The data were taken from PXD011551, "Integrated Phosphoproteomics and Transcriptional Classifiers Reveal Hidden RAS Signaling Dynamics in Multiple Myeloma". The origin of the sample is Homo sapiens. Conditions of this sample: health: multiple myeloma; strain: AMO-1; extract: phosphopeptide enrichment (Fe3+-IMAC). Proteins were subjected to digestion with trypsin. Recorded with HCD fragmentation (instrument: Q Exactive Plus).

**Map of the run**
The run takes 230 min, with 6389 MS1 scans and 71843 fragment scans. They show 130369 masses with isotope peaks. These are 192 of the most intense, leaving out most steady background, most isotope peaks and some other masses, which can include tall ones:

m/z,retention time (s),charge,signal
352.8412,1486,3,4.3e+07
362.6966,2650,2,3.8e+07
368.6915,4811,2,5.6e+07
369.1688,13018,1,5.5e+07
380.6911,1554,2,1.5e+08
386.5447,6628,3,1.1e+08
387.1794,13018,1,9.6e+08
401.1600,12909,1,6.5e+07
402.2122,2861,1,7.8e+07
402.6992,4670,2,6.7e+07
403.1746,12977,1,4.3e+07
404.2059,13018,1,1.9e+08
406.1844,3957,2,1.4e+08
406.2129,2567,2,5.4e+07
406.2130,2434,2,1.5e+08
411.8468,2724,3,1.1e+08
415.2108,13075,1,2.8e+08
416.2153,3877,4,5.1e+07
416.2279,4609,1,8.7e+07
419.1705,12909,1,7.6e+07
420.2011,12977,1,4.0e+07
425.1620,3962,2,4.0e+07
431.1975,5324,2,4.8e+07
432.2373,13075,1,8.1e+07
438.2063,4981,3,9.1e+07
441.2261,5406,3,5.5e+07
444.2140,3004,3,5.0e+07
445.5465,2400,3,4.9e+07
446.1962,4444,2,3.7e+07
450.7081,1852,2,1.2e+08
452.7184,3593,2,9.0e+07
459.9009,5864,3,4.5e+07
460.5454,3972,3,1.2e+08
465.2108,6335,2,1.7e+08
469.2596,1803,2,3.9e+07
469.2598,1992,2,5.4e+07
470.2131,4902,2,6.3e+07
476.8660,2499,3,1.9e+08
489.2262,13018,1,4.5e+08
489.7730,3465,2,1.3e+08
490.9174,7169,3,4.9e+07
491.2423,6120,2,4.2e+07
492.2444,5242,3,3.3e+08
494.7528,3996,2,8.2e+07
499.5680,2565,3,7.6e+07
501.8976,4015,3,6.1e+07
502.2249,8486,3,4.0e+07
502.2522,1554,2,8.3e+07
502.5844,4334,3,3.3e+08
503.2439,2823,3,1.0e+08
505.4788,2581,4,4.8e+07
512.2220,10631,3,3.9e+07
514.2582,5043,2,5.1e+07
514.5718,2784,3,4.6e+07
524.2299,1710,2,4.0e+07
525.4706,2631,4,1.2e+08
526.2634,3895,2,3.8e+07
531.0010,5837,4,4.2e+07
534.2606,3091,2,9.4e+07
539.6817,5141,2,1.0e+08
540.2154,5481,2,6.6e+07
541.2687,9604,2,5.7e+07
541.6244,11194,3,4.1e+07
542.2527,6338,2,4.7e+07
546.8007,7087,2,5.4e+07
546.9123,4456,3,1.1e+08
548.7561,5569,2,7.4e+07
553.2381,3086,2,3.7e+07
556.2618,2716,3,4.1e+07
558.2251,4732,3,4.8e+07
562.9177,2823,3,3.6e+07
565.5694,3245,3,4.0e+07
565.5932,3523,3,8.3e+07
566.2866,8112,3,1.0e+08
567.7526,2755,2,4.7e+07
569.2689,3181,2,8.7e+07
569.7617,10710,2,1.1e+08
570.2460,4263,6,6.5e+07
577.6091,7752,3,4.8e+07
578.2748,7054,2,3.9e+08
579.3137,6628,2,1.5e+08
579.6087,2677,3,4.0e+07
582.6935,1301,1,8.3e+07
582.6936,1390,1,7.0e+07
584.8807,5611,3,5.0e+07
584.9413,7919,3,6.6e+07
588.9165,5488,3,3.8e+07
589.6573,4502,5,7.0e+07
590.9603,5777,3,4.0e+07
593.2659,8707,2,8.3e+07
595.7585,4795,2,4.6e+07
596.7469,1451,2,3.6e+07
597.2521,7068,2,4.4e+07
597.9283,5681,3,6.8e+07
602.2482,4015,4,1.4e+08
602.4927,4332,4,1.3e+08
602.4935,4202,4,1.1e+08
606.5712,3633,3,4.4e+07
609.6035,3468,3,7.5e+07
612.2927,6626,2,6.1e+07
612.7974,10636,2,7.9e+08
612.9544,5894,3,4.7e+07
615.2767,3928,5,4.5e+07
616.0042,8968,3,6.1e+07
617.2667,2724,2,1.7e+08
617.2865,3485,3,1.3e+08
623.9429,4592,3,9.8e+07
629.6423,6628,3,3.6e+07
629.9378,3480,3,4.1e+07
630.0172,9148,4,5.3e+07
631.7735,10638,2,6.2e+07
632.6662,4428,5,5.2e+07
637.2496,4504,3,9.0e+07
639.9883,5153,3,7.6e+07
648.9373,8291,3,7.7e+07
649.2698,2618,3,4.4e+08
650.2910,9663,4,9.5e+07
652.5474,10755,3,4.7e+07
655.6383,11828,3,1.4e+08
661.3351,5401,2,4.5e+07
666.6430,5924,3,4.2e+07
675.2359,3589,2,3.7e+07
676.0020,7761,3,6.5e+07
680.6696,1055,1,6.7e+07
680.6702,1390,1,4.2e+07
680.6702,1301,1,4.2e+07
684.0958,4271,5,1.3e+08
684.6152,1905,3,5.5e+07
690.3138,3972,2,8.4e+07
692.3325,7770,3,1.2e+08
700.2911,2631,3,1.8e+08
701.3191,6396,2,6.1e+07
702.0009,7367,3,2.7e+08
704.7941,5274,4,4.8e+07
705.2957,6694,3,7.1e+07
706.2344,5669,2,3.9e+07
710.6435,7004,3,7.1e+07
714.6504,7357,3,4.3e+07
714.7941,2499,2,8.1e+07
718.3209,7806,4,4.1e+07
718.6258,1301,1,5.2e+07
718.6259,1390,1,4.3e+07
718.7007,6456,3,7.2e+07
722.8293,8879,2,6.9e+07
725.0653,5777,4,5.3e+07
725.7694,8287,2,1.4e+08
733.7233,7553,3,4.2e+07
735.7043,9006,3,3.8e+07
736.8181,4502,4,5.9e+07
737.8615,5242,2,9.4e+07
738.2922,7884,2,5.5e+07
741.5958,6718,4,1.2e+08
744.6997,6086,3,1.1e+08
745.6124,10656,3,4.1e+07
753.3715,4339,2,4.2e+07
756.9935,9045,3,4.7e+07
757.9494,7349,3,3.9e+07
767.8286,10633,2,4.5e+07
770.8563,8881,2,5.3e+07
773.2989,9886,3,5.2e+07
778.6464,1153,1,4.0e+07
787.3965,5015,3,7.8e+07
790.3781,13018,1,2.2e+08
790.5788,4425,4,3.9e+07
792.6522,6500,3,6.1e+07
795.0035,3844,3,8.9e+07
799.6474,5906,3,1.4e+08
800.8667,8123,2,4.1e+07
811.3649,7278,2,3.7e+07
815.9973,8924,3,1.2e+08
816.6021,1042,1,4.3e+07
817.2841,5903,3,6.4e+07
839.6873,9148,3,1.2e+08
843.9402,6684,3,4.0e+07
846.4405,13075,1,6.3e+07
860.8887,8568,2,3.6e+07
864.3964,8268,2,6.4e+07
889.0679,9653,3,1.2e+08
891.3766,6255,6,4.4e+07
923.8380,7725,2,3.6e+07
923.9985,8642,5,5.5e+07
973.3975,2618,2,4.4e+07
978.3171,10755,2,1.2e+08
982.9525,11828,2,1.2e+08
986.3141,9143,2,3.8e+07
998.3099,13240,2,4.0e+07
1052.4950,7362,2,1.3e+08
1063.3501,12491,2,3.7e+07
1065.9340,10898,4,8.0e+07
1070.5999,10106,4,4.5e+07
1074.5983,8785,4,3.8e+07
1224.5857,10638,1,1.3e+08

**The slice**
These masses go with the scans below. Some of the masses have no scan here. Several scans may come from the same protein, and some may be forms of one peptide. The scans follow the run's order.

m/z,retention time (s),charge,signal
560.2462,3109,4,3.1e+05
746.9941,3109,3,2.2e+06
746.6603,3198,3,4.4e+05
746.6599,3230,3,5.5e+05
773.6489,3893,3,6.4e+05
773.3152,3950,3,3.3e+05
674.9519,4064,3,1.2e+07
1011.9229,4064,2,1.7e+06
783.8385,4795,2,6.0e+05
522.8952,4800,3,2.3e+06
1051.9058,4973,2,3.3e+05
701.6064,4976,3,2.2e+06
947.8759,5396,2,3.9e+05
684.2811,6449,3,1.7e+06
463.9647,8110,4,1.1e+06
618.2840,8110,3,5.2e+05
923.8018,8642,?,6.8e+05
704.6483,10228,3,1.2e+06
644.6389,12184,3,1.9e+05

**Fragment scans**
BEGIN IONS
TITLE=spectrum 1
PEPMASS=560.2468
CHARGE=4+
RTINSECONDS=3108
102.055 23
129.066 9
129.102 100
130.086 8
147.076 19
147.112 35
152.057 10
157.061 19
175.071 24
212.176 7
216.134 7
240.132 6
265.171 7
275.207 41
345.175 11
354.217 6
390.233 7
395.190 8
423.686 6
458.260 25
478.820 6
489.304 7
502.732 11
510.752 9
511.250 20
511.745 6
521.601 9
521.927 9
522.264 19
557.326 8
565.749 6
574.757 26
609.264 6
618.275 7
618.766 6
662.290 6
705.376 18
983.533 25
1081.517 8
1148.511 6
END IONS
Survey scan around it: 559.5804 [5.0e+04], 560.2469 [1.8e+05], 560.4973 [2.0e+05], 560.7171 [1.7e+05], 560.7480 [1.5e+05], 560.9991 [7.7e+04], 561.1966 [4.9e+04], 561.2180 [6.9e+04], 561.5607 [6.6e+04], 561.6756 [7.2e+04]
Potential peptides:
1) SKELVSSSSSGSDS[+79.9663]DSEVDKK	0.65
2) SKELVSSSSSGS[+79.9663]DSDSEVDKK	0.30
The doubt is over which residue is modified.
Labelled peaks, taking the likeliest candidate: 129.102 -> y(1)-H2O; 275.207 -> y(2); 147.112 -> y(1); 574.757 -> y(11)-H3PO4++; 458.260 -> b(4); 102.055 -> imm. E; 705.376 -> y(6); 345.175 -> b(3); 502.732 -> y(9)-H3PO4++; 130.086 -> y(1)-NH3; 557.326 -> b(5); 489.304 -> y(4); 618.275 -> y(12)-H3PO4++; 216.134 -> b(2); 390.233 -> y(3); 1148.511 -> y(11)-H3PO4

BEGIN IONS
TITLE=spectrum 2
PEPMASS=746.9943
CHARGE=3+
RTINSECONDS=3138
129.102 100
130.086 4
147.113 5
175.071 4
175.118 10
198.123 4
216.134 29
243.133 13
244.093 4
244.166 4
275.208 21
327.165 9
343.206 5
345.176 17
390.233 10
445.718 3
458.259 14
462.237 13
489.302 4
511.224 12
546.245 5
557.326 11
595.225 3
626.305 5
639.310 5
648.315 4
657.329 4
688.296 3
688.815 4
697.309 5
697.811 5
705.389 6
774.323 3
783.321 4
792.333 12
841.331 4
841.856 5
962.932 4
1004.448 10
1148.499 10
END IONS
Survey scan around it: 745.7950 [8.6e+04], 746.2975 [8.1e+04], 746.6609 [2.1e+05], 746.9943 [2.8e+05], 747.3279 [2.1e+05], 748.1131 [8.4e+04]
Potential peptides:
1) SKELVSSSSSGSDS[+79.9663]DSEVDKK at M+1	0.55
2) SKELVSSSSSGS[+79.9663]DSDSEVDKK at M+1	0.30
3) SKELVSSSSSGSDSDS[+79.9663]EVDKK at M+1	0.05
The doubt is over which residue is modified.
Labelled peaks, taking the likeliest candidate: 129.102 -> y(1)-H2O; 216.134 -> b(2); 275.208 -> y(2); 345.176 -> b(3); 458.259 -> b(4); 243.133 -> internal-EL; 792.333 -> y(16)-H3PO4++; 557.326 -> b(5); 1004.448 -> y(9)-H3PO4; 390.233 -> y(3); 1148.499 -> y(11)-H3PO4; 327.165 -> b(3)-H2O; 705.389 -> y(6); 841.856 -> y(17)-H3PO4++; 147.113 -> y(1); 546.245 -> y(10)-H3PO4++; 198.123 -> b(2)-H2O; 841.331 -> y(16)++; 175.071 -> internal-SS; 962.932 -> y(19)-H3PO4++; 489.302 -> y(4); 130.086 -> y(1)-NH3; 595.225 -> y(10)++

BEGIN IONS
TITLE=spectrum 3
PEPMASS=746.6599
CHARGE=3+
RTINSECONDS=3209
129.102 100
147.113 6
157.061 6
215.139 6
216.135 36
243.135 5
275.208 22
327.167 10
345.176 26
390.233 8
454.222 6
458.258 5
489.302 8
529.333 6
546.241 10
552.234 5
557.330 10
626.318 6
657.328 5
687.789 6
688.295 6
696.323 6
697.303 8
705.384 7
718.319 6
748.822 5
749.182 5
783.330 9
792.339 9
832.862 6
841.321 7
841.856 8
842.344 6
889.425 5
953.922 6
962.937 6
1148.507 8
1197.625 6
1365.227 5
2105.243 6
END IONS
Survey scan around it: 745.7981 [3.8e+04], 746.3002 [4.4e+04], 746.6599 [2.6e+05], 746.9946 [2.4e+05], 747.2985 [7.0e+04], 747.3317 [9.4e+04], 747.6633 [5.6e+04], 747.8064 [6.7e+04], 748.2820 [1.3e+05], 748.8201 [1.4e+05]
Potential peptides:
1) SKELVSSSSSGS[+79.9663]DSDSEVDKK	0.55
2) SKELVSSSSSGSDS[+79.9663]DSEVDKK	0.20
3) SKELVSSSSS[+79.9663]GSDSDSEVDKK	0.05
4) SKELVSS[+79.9663]SSSGSDSDSEVDKK	0.05
5) something unlisted	0.15
The doubt is over which residue is modified.
Labelled peaks, taking the likeliest candidate: 129.102 -> y(1)-H2O; 216.135 -> b(2); 345.176 -> b(3); 275.208 -> y(2); 557.330 -> b(5); 327.167 -> b(3)-H2O; 546.241 -> y(10)-H3PO4++; 792.339 -> y(16)-H3PO4++; 1148.507 -> y(11)-H3PO4; 489.302 -> y(4); 390.233 -> y(3); 841.321 -> y(16)++; 705.384 -> y(6); 529.333 -> a(5); 147.113 -> y(1); 718.319 -> b(15)-H3PO4++; 215.139 -> internal-EL-CO; 962.937 -> y(19)-H3PO4++; 454.222 -> y(8)++; 889.425 -> y(8)-H2O; 748.822 -> y(15)-H3PO4++; 458.258 -> b(4); 243.135 -> internal-EL

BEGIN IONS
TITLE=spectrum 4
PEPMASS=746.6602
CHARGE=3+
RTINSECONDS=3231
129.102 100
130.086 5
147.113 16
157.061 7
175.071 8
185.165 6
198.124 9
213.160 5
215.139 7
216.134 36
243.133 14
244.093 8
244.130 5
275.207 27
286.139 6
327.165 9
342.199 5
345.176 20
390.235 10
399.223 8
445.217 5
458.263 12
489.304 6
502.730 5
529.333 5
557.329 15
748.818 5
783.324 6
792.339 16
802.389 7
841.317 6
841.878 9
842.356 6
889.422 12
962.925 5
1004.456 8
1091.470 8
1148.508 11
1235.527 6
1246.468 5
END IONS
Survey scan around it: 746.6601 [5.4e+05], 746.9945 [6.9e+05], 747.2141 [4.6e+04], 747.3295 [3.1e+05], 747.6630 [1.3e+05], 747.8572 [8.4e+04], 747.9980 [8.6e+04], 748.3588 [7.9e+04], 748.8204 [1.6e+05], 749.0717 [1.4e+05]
Potential peptides:
1) SKELVSSSSSGSDSDS[+79.9663]EVDKK	0.55
2) SKELVSSSSSGSDS[+79.9663]DSEVDKK	0.40
The doubt is over which residue is modified.
Labelled peaks, taking the likeliest candidate: 129.102 -> y(1)-H2O; 216.134 -> b(2); 275.207 -> y(2); 345.176 -> b(3); 792.339 -> y(16)-H3PO4++; 147.113 -> y(1); 557.329 -> b(5); 243.133 -> internal-EL; 889.422 -> y(8)-H3PO4; 458.263 -> b(4); 1148.508 -> y(11)-H3PO4; 390.235 -> y(3); 327.165 -> b(3)-H2O; 198.124 -> b(2)-H2O; 841.878 -> y(17)-H3PO4++; 1004.456 -> y(9)-H3PO4; 175.071 -> internal-SS; 802.389 -> y(7)-H3PO4; 157.061 -> internal-SS-H2O; 215.139 -> internal-EL-CO; 185.165 -> internal-LV-CO; 489.304 -> y(4); 1235.527 -> y(12)-H3PO4; 841.317 -> y(16)++; 529.333 -> a(5); 130.086 -> y(1)-NH3; 748.818 -> y(15)-H3PO4++; 213.160 -> internal-LV; 502.730 -> y(9)-H3PO4++; 244.130 -> internal-DK; 445.217 -> y(8)-H3PO4++; 962.925 -> y(19)-H3PO4++; 342.199 -> internal-ELV

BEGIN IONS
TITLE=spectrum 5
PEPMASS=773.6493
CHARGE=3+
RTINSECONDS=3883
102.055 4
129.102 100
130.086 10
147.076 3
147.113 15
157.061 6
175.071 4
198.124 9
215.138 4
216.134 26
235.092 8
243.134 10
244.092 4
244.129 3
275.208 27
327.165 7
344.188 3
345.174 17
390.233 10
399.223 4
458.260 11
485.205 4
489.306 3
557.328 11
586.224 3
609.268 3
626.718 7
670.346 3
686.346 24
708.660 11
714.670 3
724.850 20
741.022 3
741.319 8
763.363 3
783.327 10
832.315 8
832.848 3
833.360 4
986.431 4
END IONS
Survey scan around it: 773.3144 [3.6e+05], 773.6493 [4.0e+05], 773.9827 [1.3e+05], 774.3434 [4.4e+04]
Potential peptides:
1) SKELVSSSSSGSDS[+79.9663]DS[+79.9663]EVDKK at M+1	0.35
2) SKELVSSSSSGS[+79.9663]DSDS[+79.9663]EVDKK at M+1	0.20
3) SKELVS[+79.9663]SSSSGSDSDS[+79.9663]EVDKK at M+1	0.05
4) SKELVSS[+79.9663]SSSGSDSDS[+79.9663]EVDKK at M+1	0.05
5) something unlisted	0.35
The doubt is over which residue is modified.
Labelled peaks, taking the likeliest candidate: 129.102 -> y(1)-H2O; 275.208 -> y(2); 216.134 -> b(2); 345.174 -> b(3); 147.113 -> y(1); 458.260 -> b(4); 557.328 -> b(5); 130.086 -> y(1)-NH3; 390.233 -> y(3); 198.124 -> b(2)-H2O; 832.315 -> y(16)-H3PO4++; 327.165 -> b(3)-H2O; 102.055 -> imm. E; 344.188 -> y(6)-H3PO4++; 489.306 -> y(4); 586.224 -> y(10)-H3PO4++

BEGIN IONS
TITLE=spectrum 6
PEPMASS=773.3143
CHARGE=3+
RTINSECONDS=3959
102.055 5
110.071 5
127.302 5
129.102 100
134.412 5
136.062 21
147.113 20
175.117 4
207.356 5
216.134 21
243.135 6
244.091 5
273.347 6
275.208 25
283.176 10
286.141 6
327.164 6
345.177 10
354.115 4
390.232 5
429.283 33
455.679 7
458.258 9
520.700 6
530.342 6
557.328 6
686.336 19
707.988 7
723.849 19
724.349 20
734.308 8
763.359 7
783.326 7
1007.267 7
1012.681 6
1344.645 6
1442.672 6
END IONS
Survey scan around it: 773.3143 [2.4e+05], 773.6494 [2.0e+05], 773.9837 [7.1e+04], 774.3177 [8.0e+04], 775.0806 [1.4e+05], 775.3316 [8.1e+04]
Potential peptides: unidentified

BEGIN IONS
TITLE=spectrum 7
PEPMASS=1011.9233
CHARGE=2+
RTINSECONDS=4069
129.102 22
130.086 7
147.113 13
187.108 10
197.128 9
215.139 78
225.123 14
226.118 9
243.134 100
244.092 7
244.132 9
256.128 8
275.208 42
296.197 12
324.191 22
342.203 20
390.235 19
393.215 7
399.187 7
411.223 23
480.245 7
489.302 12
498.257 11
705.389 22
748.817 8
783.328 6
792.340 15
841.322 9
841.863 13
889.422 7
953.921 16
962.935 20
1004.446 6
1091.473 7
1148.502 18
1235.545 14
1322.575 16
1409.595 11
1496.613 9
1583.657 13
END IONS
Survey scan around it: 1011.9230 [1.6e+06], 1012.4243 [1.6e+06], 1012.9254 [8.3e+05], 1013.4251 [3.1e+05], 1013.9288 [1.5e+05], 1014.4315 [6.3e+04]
Potential peptides:
1) ELVSSSSSGSDS[+79.9663]DSEVDKK	0.85
2) ELVSSSSSGS[+79.9663]DSDSEVDKK	0.10
The doubt is over which residue is modified.
Labelled peaks, taking the likeliest candidate: 243.134 -> b(2); 215.139 -> a(2); 275.208 -> y(2); 411.223 -> b(4)-H2O; 324.191 -> b(3)-H2O; 129.102 -> y(1)-H2O; 962.935 -> prec-H3PO4++; 342.203 -> b(3); 390.235 -> y(3); 1148.502 -> y(11)-H3PO4; 1322.575 -> y(13)-H3PO4; 792.340 -> y(16)-H3PO4++; 1235.545 -> y(12)-H3PO4; 225.123 -> b(2)-H2O; 147.113 -> y(1); 1583.657 -> y(16)-H3PO4; 841.863 -> y(17)-H3PO4++; 489.302 -> y(4); 1409.595 -> y(14)-H3PO4; 498.257 -> b(5)-H2O; 187.108 -> internal-VS; 841.322 -> y(16)++; 748.817 -> y(15)-H3PO4++; 889.422 -> y(8)-H3PO4; 130.086 -> y(1)-NH3; 1004.446 -> y(9)-H3PO4

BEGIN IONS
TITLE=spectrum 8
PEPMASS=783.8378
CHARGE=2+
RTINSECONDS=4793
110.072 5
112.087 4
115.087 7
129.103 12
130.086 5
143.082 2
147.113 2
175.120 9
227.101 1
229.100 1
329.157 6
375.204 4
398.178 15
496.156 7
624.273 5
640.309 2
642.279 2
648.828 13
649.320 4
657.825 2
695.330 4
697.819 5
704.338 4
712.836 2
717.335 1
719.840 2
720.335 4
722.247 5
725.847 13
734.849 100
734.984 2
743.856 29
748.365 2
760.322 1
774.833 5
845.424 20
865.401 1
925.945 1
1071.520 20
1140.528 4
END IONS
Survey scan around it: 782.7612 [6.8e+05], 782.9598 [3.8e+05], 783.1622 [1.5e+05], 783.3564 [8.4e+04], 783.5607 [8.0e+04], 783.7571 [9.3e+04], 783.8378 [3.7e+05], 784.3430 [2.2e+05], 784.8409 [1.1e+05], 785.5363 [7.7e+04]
Potential peptides:
1) GDRS[+79.9663]PEPGQTWTR	0.99
Labelled peaks: 734.849 -> prec-H3PO4++; 1071.520 -> y(9); 845.424 -> y(7); 398.178 -> b(4)-H3PO4; 648.828 -> y(11)-H3PO4++; 175.120 -> y(1); 496.156 -> b(4); 329.157 -> b(3); 774.833 -> prec-H2O++; 697.819 -> y(11)++; 624.273 -> b(6)-H3PO4; 722.247 -> b(6); 1140.528 -> y(10)-H3PO4; 112.087 -> imm. R-NH3; 748.365 -> y(6); 227.101 -> internal-PE

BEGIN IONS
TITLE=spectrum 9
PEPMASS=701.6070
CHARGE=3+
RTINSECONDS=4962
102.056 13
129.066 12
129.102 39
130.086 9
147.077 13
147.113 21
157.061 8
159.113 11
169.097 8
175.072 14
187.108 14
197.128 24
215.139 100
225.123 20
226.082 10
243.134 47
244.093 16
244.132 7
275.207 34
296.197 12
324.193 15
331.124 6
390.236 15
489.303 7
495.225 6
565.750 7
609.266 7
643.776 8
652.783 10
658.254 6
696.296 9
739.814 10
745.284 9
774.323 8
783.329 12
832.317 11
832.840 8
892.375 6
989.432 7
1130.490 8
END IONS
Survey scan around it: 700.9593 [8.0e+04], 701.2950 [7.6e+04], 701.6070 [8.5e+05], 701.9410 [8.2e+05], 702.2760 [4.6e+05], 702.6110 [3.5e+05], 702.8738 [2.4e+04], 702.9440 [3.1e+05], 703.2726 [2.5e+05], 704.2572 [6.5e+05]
Potential peptides:
1) ELVSSSSS[+79.9663]GSDSDS[+79.9663]EVDKK	0.15
2) ELVSSSSS[+79.9663]GSDS[+79.9663]DSEVDKK	0.10
3) ELVSSSSSGS[+79.9663]DS[+79.9663]DSEVDKK	0.10
4) ELVSSSSSGS[+79.9663]DSDS[+79.9663]EVDKK	0.10
5) something unlisted	0.55
The doubt is over which residue is modified.
Labelled peaks, taking the likeliest candidate: 215.139 -> a(2); 243.134 -> b(2); 129.102 -> y(1)-H2O; 275.207 -> y(2); 147.113 -> y(1); 225.123 -> b(2)-H2O; 390.236 -> y(3); 324.193 -> b(3)-H2O; 187.108 -> y(3)-NH3++; 175.072 -> internal-SS; 102.056 -> a(1); 147.077 -> internal-SS-CO; 832.317 -> y(16)-H3PO4++; 745.284 -> y(14)-H3PO4++; 130.086 -> y(1)-NH3; 157.061 -> internal-SS-H2O; 489.303 -> y(4); 658.254 -> y(12)-H3PO4++

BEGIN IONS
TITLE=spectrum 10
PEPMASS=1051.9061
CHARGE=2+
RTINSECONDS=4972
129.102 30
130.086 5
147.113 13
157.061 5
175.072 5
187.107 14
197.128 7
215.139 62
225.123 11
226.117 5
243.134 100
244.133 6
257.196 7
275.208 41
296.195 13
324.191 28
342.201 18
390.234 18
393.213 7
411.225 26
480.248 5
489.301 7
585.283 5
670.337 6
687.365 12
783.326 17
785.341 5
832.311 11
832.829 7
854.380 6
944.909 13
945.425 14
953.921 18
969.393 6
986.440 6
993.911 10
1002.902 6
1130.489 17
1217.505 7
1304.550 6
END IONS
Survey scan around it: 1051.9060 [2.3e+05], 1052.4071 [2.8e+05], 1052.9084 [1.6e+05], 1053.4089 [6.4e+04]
Potential peptides:
1) ELVSSSSSGSDS[+79.9663]DS[+79.9663]EVDKK	0.35
2) ELVSSSSSGS[+79.9663]DSDS[+79.9663]EVDKK	0.10
3) ELVSSS[+79.9663]SSGSDSDS[+79.9663]EVDKK	0.10
4) ELVSSSS[+79.9663]SGSDSDS[+79.9663]EVDKK	0.10
5) something unlisted	0.35
The doubt is over which residue is modified.
Labelled peaks, taking the likeliest candidate: 243.134 -> b(2); 215.139 -> a(2); 275.208 -> y(2); 129.102 -> y(1)-H2O; 324.191 -> b(3)-H2O; 411.225 -> b(4)-H2O; 342.201 -> b(3); 390.234 -> y(3); 187.107 -> internal-VS; 147.113 -> y(1); 687.365 -> y(6)-H3PO4; 225.123 -> b(2)-H2O; 832.311 -> y(16)-H3PO4++; 489.301 -> y(4); 257.196 -> y(2)-H2O; 969.393 -> y(8)-H3PO4; 130.086 -> y(1)-NH3; 175.072 -> internal-SS; 157.061 -> internal-SS-H2O; 585.283 -> b(6)-H2O; 785.341 -> y(6)

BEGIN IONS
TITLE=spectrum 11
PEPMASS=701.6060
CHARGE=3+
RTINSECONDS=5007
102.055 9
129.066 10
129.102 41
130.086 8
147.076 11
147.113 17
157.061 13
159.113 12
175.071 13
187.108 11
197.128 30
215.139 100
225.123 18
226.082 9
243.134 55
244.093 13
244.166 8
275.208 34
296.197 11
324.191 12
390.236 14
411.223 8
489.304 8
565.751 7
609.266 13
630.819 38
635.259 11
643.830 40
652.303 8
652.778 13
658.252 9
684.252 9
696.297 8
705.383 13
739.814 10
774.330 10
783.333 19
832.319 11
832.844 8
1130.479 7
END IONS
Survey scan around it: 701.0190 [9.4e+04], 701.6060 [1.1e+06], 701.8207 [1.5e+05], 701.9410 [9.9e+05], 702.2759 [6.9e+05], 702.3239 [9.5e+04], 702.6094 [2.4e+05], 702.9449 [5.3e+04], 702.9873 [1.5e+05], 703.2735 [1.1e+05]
Potential peptides:
1) ELVSSSSS[+79.9663]GS[+79.9663]DSDSEVDKK	0.15
2) ELVSSSSSGS[+79.9663]DS[+79.9663]DSEVDKK	0.15
3) ELVSSSSS[+79.9663]GSDS[+79.9663]DSEVDKK	0.15
4) something unlisted	0.55
The doubt is over which residue is modified.
Labelled peaks, taking the likeliest candidate: 215.139 -> a(2); 243.134 -> b(2); 129.102 -> y(1)-H2O; 275.208 -> y(2); 225.123 -> b(2)-H2O; 147.113 -> y(1); 390.236 -> y(3); 705.383 -> y(6); 175.071 -> internal-SS; 157.061 -> internal-SS-H2O; 324.191 -> b(3)-H2O; 187.108 -> y(3)-NH3++; 832.319 -> y(16)-H3PO4++; 147.076 -> internal-SS-CO; 658.252 -> y(12)-H3PO4++; 102.055 -> a(1); 411.223 -> b(4)-H2O; 489.304 -> y(4); 130.086 -> y(1)-NH3

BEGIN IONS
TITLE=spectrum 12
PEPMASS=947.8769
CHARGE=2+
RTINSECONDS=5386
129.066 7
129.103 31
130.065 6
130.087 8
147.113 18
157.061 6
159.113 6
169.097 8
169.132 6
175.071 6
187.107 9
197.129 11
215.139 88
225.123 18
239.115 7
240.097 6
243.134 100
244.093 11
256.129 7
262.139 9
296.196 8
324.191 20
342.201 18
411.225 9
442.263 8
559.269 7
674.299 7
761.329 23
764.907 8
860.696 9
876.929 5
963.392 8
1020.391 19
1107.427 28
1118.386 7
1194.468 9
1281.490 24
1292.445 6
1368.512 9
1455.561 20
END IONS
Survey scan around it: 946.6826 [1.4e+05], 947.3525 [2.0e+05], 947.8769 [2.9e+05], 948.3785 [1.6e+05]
Relative to scan 7, this peptide measures about 128.09 Da lighter. Recurring here: scan 7's b(2), b(3) and y(1). Moved by the same mass: that scan's y(3) to 262.139 (y(2) here).
Potential peptides:
1) ELVSSSSSGSDSDS[+79.9663]EVDK	0.95
Labelled peaks: 243.134 -> b(2); 215.139 -> a(2); 129.103 -> y(1)-H2O; 1107.427 -> y(11)-H3PO4; 1281.490 -> y(13)-H3PO4; 761.329 -> y(7)-H3PO4; 324.191 -> b(3)-H2O; 1455.561 -> y(15)-H3PO4; 147.113 -> y(1); 342.201 -> b(3); 225.123 -> b(2)-H2O; 1194.468 -> y(12)-H3PO4; 411.225 -> b(4)-H2O; 187.107 -> internal-VS; 262.139 -> y(2); 169.097 -> internal-VS-H2O; 963.392 -> y(9)-H3PO4; 130.087 -> y(1)-NH3; 674.299 -> y(6)-H3PO4; 559.269 -> y(5)-H3PO4; 1118.386 -> y(10); 175.071 -> internal-SS; 159.113 -> internal-VS-CO; 157.061 -> internal-SS-H2O; 1292.445 -> y(12)

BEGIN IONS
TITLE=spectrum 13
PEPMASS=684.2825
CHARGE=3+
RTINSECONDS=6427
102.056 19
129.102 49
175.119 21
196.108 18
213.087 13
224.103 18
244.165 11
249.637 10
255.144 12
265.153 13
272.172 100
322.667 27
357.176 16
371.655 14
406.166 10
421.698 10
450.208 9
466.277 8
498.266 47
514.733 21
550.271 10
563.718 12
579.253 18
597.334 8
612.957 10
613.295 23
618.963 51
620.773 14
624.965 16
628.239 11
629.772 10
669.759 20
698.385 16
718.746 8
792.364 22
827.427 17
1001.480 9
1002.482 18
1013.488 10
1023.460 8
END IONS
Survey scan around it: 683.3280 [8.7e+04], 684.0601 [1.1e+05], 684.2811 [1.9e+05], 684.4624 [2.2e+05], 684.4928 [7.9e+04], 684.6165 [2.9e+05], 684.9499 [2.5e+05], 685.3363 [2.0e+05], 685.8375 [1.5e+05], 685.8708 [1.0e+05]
Potential peptides:
1) RRFS[+79.9663]DS[+79.9663]EGEETVPEPR	0.99
Labelled peaks: 272.172 -> y(2); 498.266 -> y(4); 322.667 -> b(5)-H3PO4++; 175.119 -> y(1); 102.056 -> imm. E; 827.427 -> y(7); 698.385 -> y(6); 371.655 -> b(5)++; 265.153 -> b(4)-H3PO4++; 255.144 -> y(2)-NH3; 563.718 -> b(9)-H3PO4++; 628.239 -> b(10)-H3PO4++; 406.166 -> b(6)-H3PO4++; 249.637 -> y(4)++; 1013.488 -> y(9); 597.334 -> y(5); 718.746 -> b(11)-H2O++

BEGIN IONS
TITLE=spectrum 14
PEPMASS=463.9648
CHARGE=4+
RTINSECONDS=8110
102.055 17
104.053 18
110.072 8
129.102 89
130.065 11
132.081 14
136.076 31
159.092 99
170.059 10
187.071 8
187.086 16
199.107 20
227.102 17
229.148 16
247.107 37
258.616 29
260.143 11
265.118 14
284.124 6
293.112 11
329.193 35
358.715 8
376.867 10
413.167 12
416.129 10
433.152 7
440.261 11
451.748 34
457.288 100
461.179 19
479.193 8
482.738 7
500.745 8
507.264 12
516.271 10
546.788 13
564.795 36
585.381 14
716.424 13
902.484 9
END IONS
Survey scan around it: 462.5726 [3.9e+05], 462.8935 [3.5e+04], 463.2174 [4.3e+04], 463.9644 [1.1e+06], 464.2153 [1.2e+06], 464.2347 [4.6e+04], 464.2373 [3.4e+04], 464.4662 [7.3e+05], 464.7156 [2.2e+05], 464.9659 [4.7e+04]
Potential peptides:
1) EYWMDPEGEMKPGRK	0.99
Labelled peaks: 457.288 -> y(4); 159.092 -> imm. W; 129.102 -> y(1)-H2O; 564.795 -> y(10)++; 451.748 -> y(8)++; 136.076 -> imm. Y; 199.107 -> internal-PE-CO; 461.179 -> b(3)-H2O; 104.053 -> imm. M; 227.102 -> internal-PE; 102.055 -> a(1); 229.148 -> y(4)++; 265.118 -> a(2); 585.381 -> y(5); 716.424 -> y(6); 507.264 -> y(9)-H2O++; 413.167 -> internal-PEGE; 260.143 -> internal-MK; 293.112 -> b(2); 440.261 -> y(4)-NH3; 516.271 -> y(9)++; 376.867 -> y(10)+++; 902.484 -> y(8); 479.193 -> b(3); 358.715 -> y(6)++; 187.071 -> internal-EG; 433.152 -> internal-WMD; 284.124 -> internal-PEG

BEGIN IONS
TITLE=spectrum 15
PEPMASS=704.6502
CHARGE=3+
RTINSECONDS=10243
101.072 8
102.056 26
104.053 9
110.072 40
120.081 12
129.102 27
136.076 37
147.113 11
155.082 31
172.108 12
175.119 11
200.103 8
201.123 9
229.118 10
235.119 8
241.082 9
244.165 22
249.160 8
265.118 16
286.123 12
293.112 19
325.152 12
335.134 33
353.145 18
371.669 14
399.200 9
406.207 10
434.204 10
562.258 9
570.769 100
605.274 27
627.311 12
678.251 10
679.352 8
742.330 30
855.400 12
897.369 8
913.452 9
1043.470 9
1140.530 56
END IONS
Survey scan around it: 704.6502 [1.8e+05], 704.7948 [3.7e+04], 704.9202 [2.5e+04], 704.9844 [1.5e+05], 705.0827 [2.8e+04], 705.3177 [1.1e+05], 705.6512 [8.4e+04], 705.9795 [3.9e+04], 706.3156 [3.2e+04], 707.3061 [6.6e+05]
Potential peptides:
1) QAS[+79.9663]TVEYLPGMLHSNC[+57.0215]PK	0.50
2) QAST[+79.9663]VEYLPGMLHSNC[+57.0215]PK	0.45
The doubt is over which residue is modified.
Labelled peaks, taking the likeliest candidate: 570.769 -> y(10)++; 1140.530 -> y(10); 110.072 -> imm. H; 136.076 -> imm. Y; 155.082 -> internal-PG; 742.330 -> y(6); 605.274 -> y(5); 129.102 -> y(1)-H2O; 102.056 -> imm. E; 244.165 -> y(2); 293.112 -> internal-EY; 265.118 -> internal-EY-CO; 371.669 -> y(6)++; 286.123 -> internal-PGM; 627.311 -> y(11)++; 172.108 -> a(2); 147.113 -> y(1); 678.251 -> b(6)-H2O; 229.118 -> internal-VE; 104.053 -> imm. M; 1043.470 -> y(9); 201.123 -> internal-TV; 562.258 -> y(10)-NH3++; 200.103 -> b(2); 101.072 -> a(1)

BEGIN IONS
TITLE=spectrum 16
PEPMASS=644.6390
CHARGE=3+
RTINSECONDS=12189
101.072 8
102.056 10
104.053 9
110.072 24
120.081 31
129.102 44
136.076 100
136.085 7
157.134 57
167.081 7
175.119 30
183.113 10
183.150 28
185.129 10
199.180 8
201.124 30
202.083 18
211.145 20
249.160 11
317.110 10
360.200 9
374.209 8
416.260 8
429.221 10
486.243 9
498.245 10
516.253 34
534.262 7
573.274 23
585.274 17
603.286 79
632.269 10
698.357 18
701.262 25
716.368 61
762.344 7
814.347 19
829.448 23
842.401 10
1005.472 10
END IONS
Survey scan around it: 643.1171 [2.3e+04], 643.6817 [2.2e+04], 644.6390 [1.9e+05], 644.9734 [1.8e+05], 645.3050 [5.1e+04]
Potential peptides:
1) ALNSDMPLYILSSS[+79.9663]QGR	0.80
2) ALNSDMPLYILSS[+79.9663]SQGR	0.10
3) ALNSDMPLYILS[+79.9663]SSQGR	0.05
The doubt is over which residue is modified.
Labelled peaks, taking the likeliest candidate: 136.076 -> imm. Y; 603.286 -> y(6)-H3PO4; 716.368 -> y(7)-H3PO4; 157.134 -> a(2); 516.253 -> y(5)-H3PO4; 201.124 -> internal-LS; 175.119 -> y(1); 183.150 -> internal-PL-CO; 701.262 -> y(6); 829.448 -> y(8)-H3PO4; 211.145 -> internal-PL; 814.347 -> y(7); 202.083 -> internal-NS; 632.269 -> b(6); 185.129 -> b(2); 183.113 -> internal-LS-H2O; 842.401 -> b(8); 1005.472 -> b(9); 429.221 -> y(4)-H3PO4; 317.110 -> internal-NSD; 360.200 -> y(3); 104.053 -> imm. M; 101.072 -> imm. Q; 374.209 -> internal-PLY

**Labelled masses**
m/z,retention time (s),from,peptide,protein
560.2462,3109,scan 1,SKELVSSSSSGSDS[+79.9663]DSEVDKK (site uncertain),SUB1
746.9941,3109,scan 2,SKELVSSSSSGSDS[+79.9663]DSEVDKK at M+1 (site uncertain),SUB1
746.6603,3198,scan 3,SKELVSSSSSGS[+79.9663]DSDSEVDKK (site uncertain),SUB1
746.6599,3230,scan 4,SKELVSSSSSGSDSDS[+79.9663]EVDKK (site uncertain),SUB1
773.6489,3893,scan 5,SKELVSSSSSGSDS[+79.9663]DS[+79.9663]EVDKK at M+1 (only a guess),"SUB1, if the peptide is right"
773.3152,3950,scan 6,unassigned,-
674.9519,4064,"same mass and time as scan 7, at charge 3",ELVSSSSSGSDS[+79.9663]DSEVDKK (site uncertain),SUB1
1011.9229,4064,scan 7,ELVSSSSSGSDS[+79.9663]DSEVDKK (site uncertain),SUB1
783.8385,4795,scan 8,GDRS[+79.9663]PEPGQTWTR,AHNAK
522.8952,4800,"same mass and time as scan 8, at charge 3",GDRS[+79.9663]PEPGQTWTR,AHNAK
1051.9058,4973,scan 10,ELVSSSSSGSDS[+79.9663]DS[+79.9663]EVDKK (only a guess),"SUB1, if the peptide is right"
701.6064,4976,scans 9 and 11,ELVSSSSS[+79.9663]GS[+79.9663]DSDSEVDKK (only a guess),"SUB1, if the peptide is right"
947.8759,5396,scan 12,ELVSSSSSGSDSDS[+79.9663]EVDK,SUB1
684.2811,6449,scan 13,RRFS[+79.9663]DS[+79.9663]EGEETVPEPR,CLN3
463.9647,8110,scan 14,EYWMDPEGEMKPGRK,SUB1
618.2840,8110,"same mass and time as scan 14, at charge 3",EYWMDPEGEMKPGRK,SUB1
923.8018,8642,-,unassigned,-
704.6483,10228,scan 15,QAS[+79.9663]TVEYLPGMLHSNC[+57.0215]PK (site uncertain),SMG8
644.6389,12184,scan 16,ALNSDMPLYILSSS[+79.9663]QGR (site uncertain),SMG8

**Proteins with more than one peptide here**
- Scans 1, 2, 3, 4, 7, 12 and 14: 4 peptides of Activated RNA polymerase II transcriptional coactivator p15 (SUB1, P53999). These scans cover residues 4-24 and 87-101 of its 127 residues. Scans 5, 9, 10 and 11 may belong here too.
- Scans 15 and 16: 2 peptides of Nonsense-mediated mRNA decay factor SMG8 (SMG8, Q8ND04). These scans cover residues 740-757 and 882-898 of its 991 residues.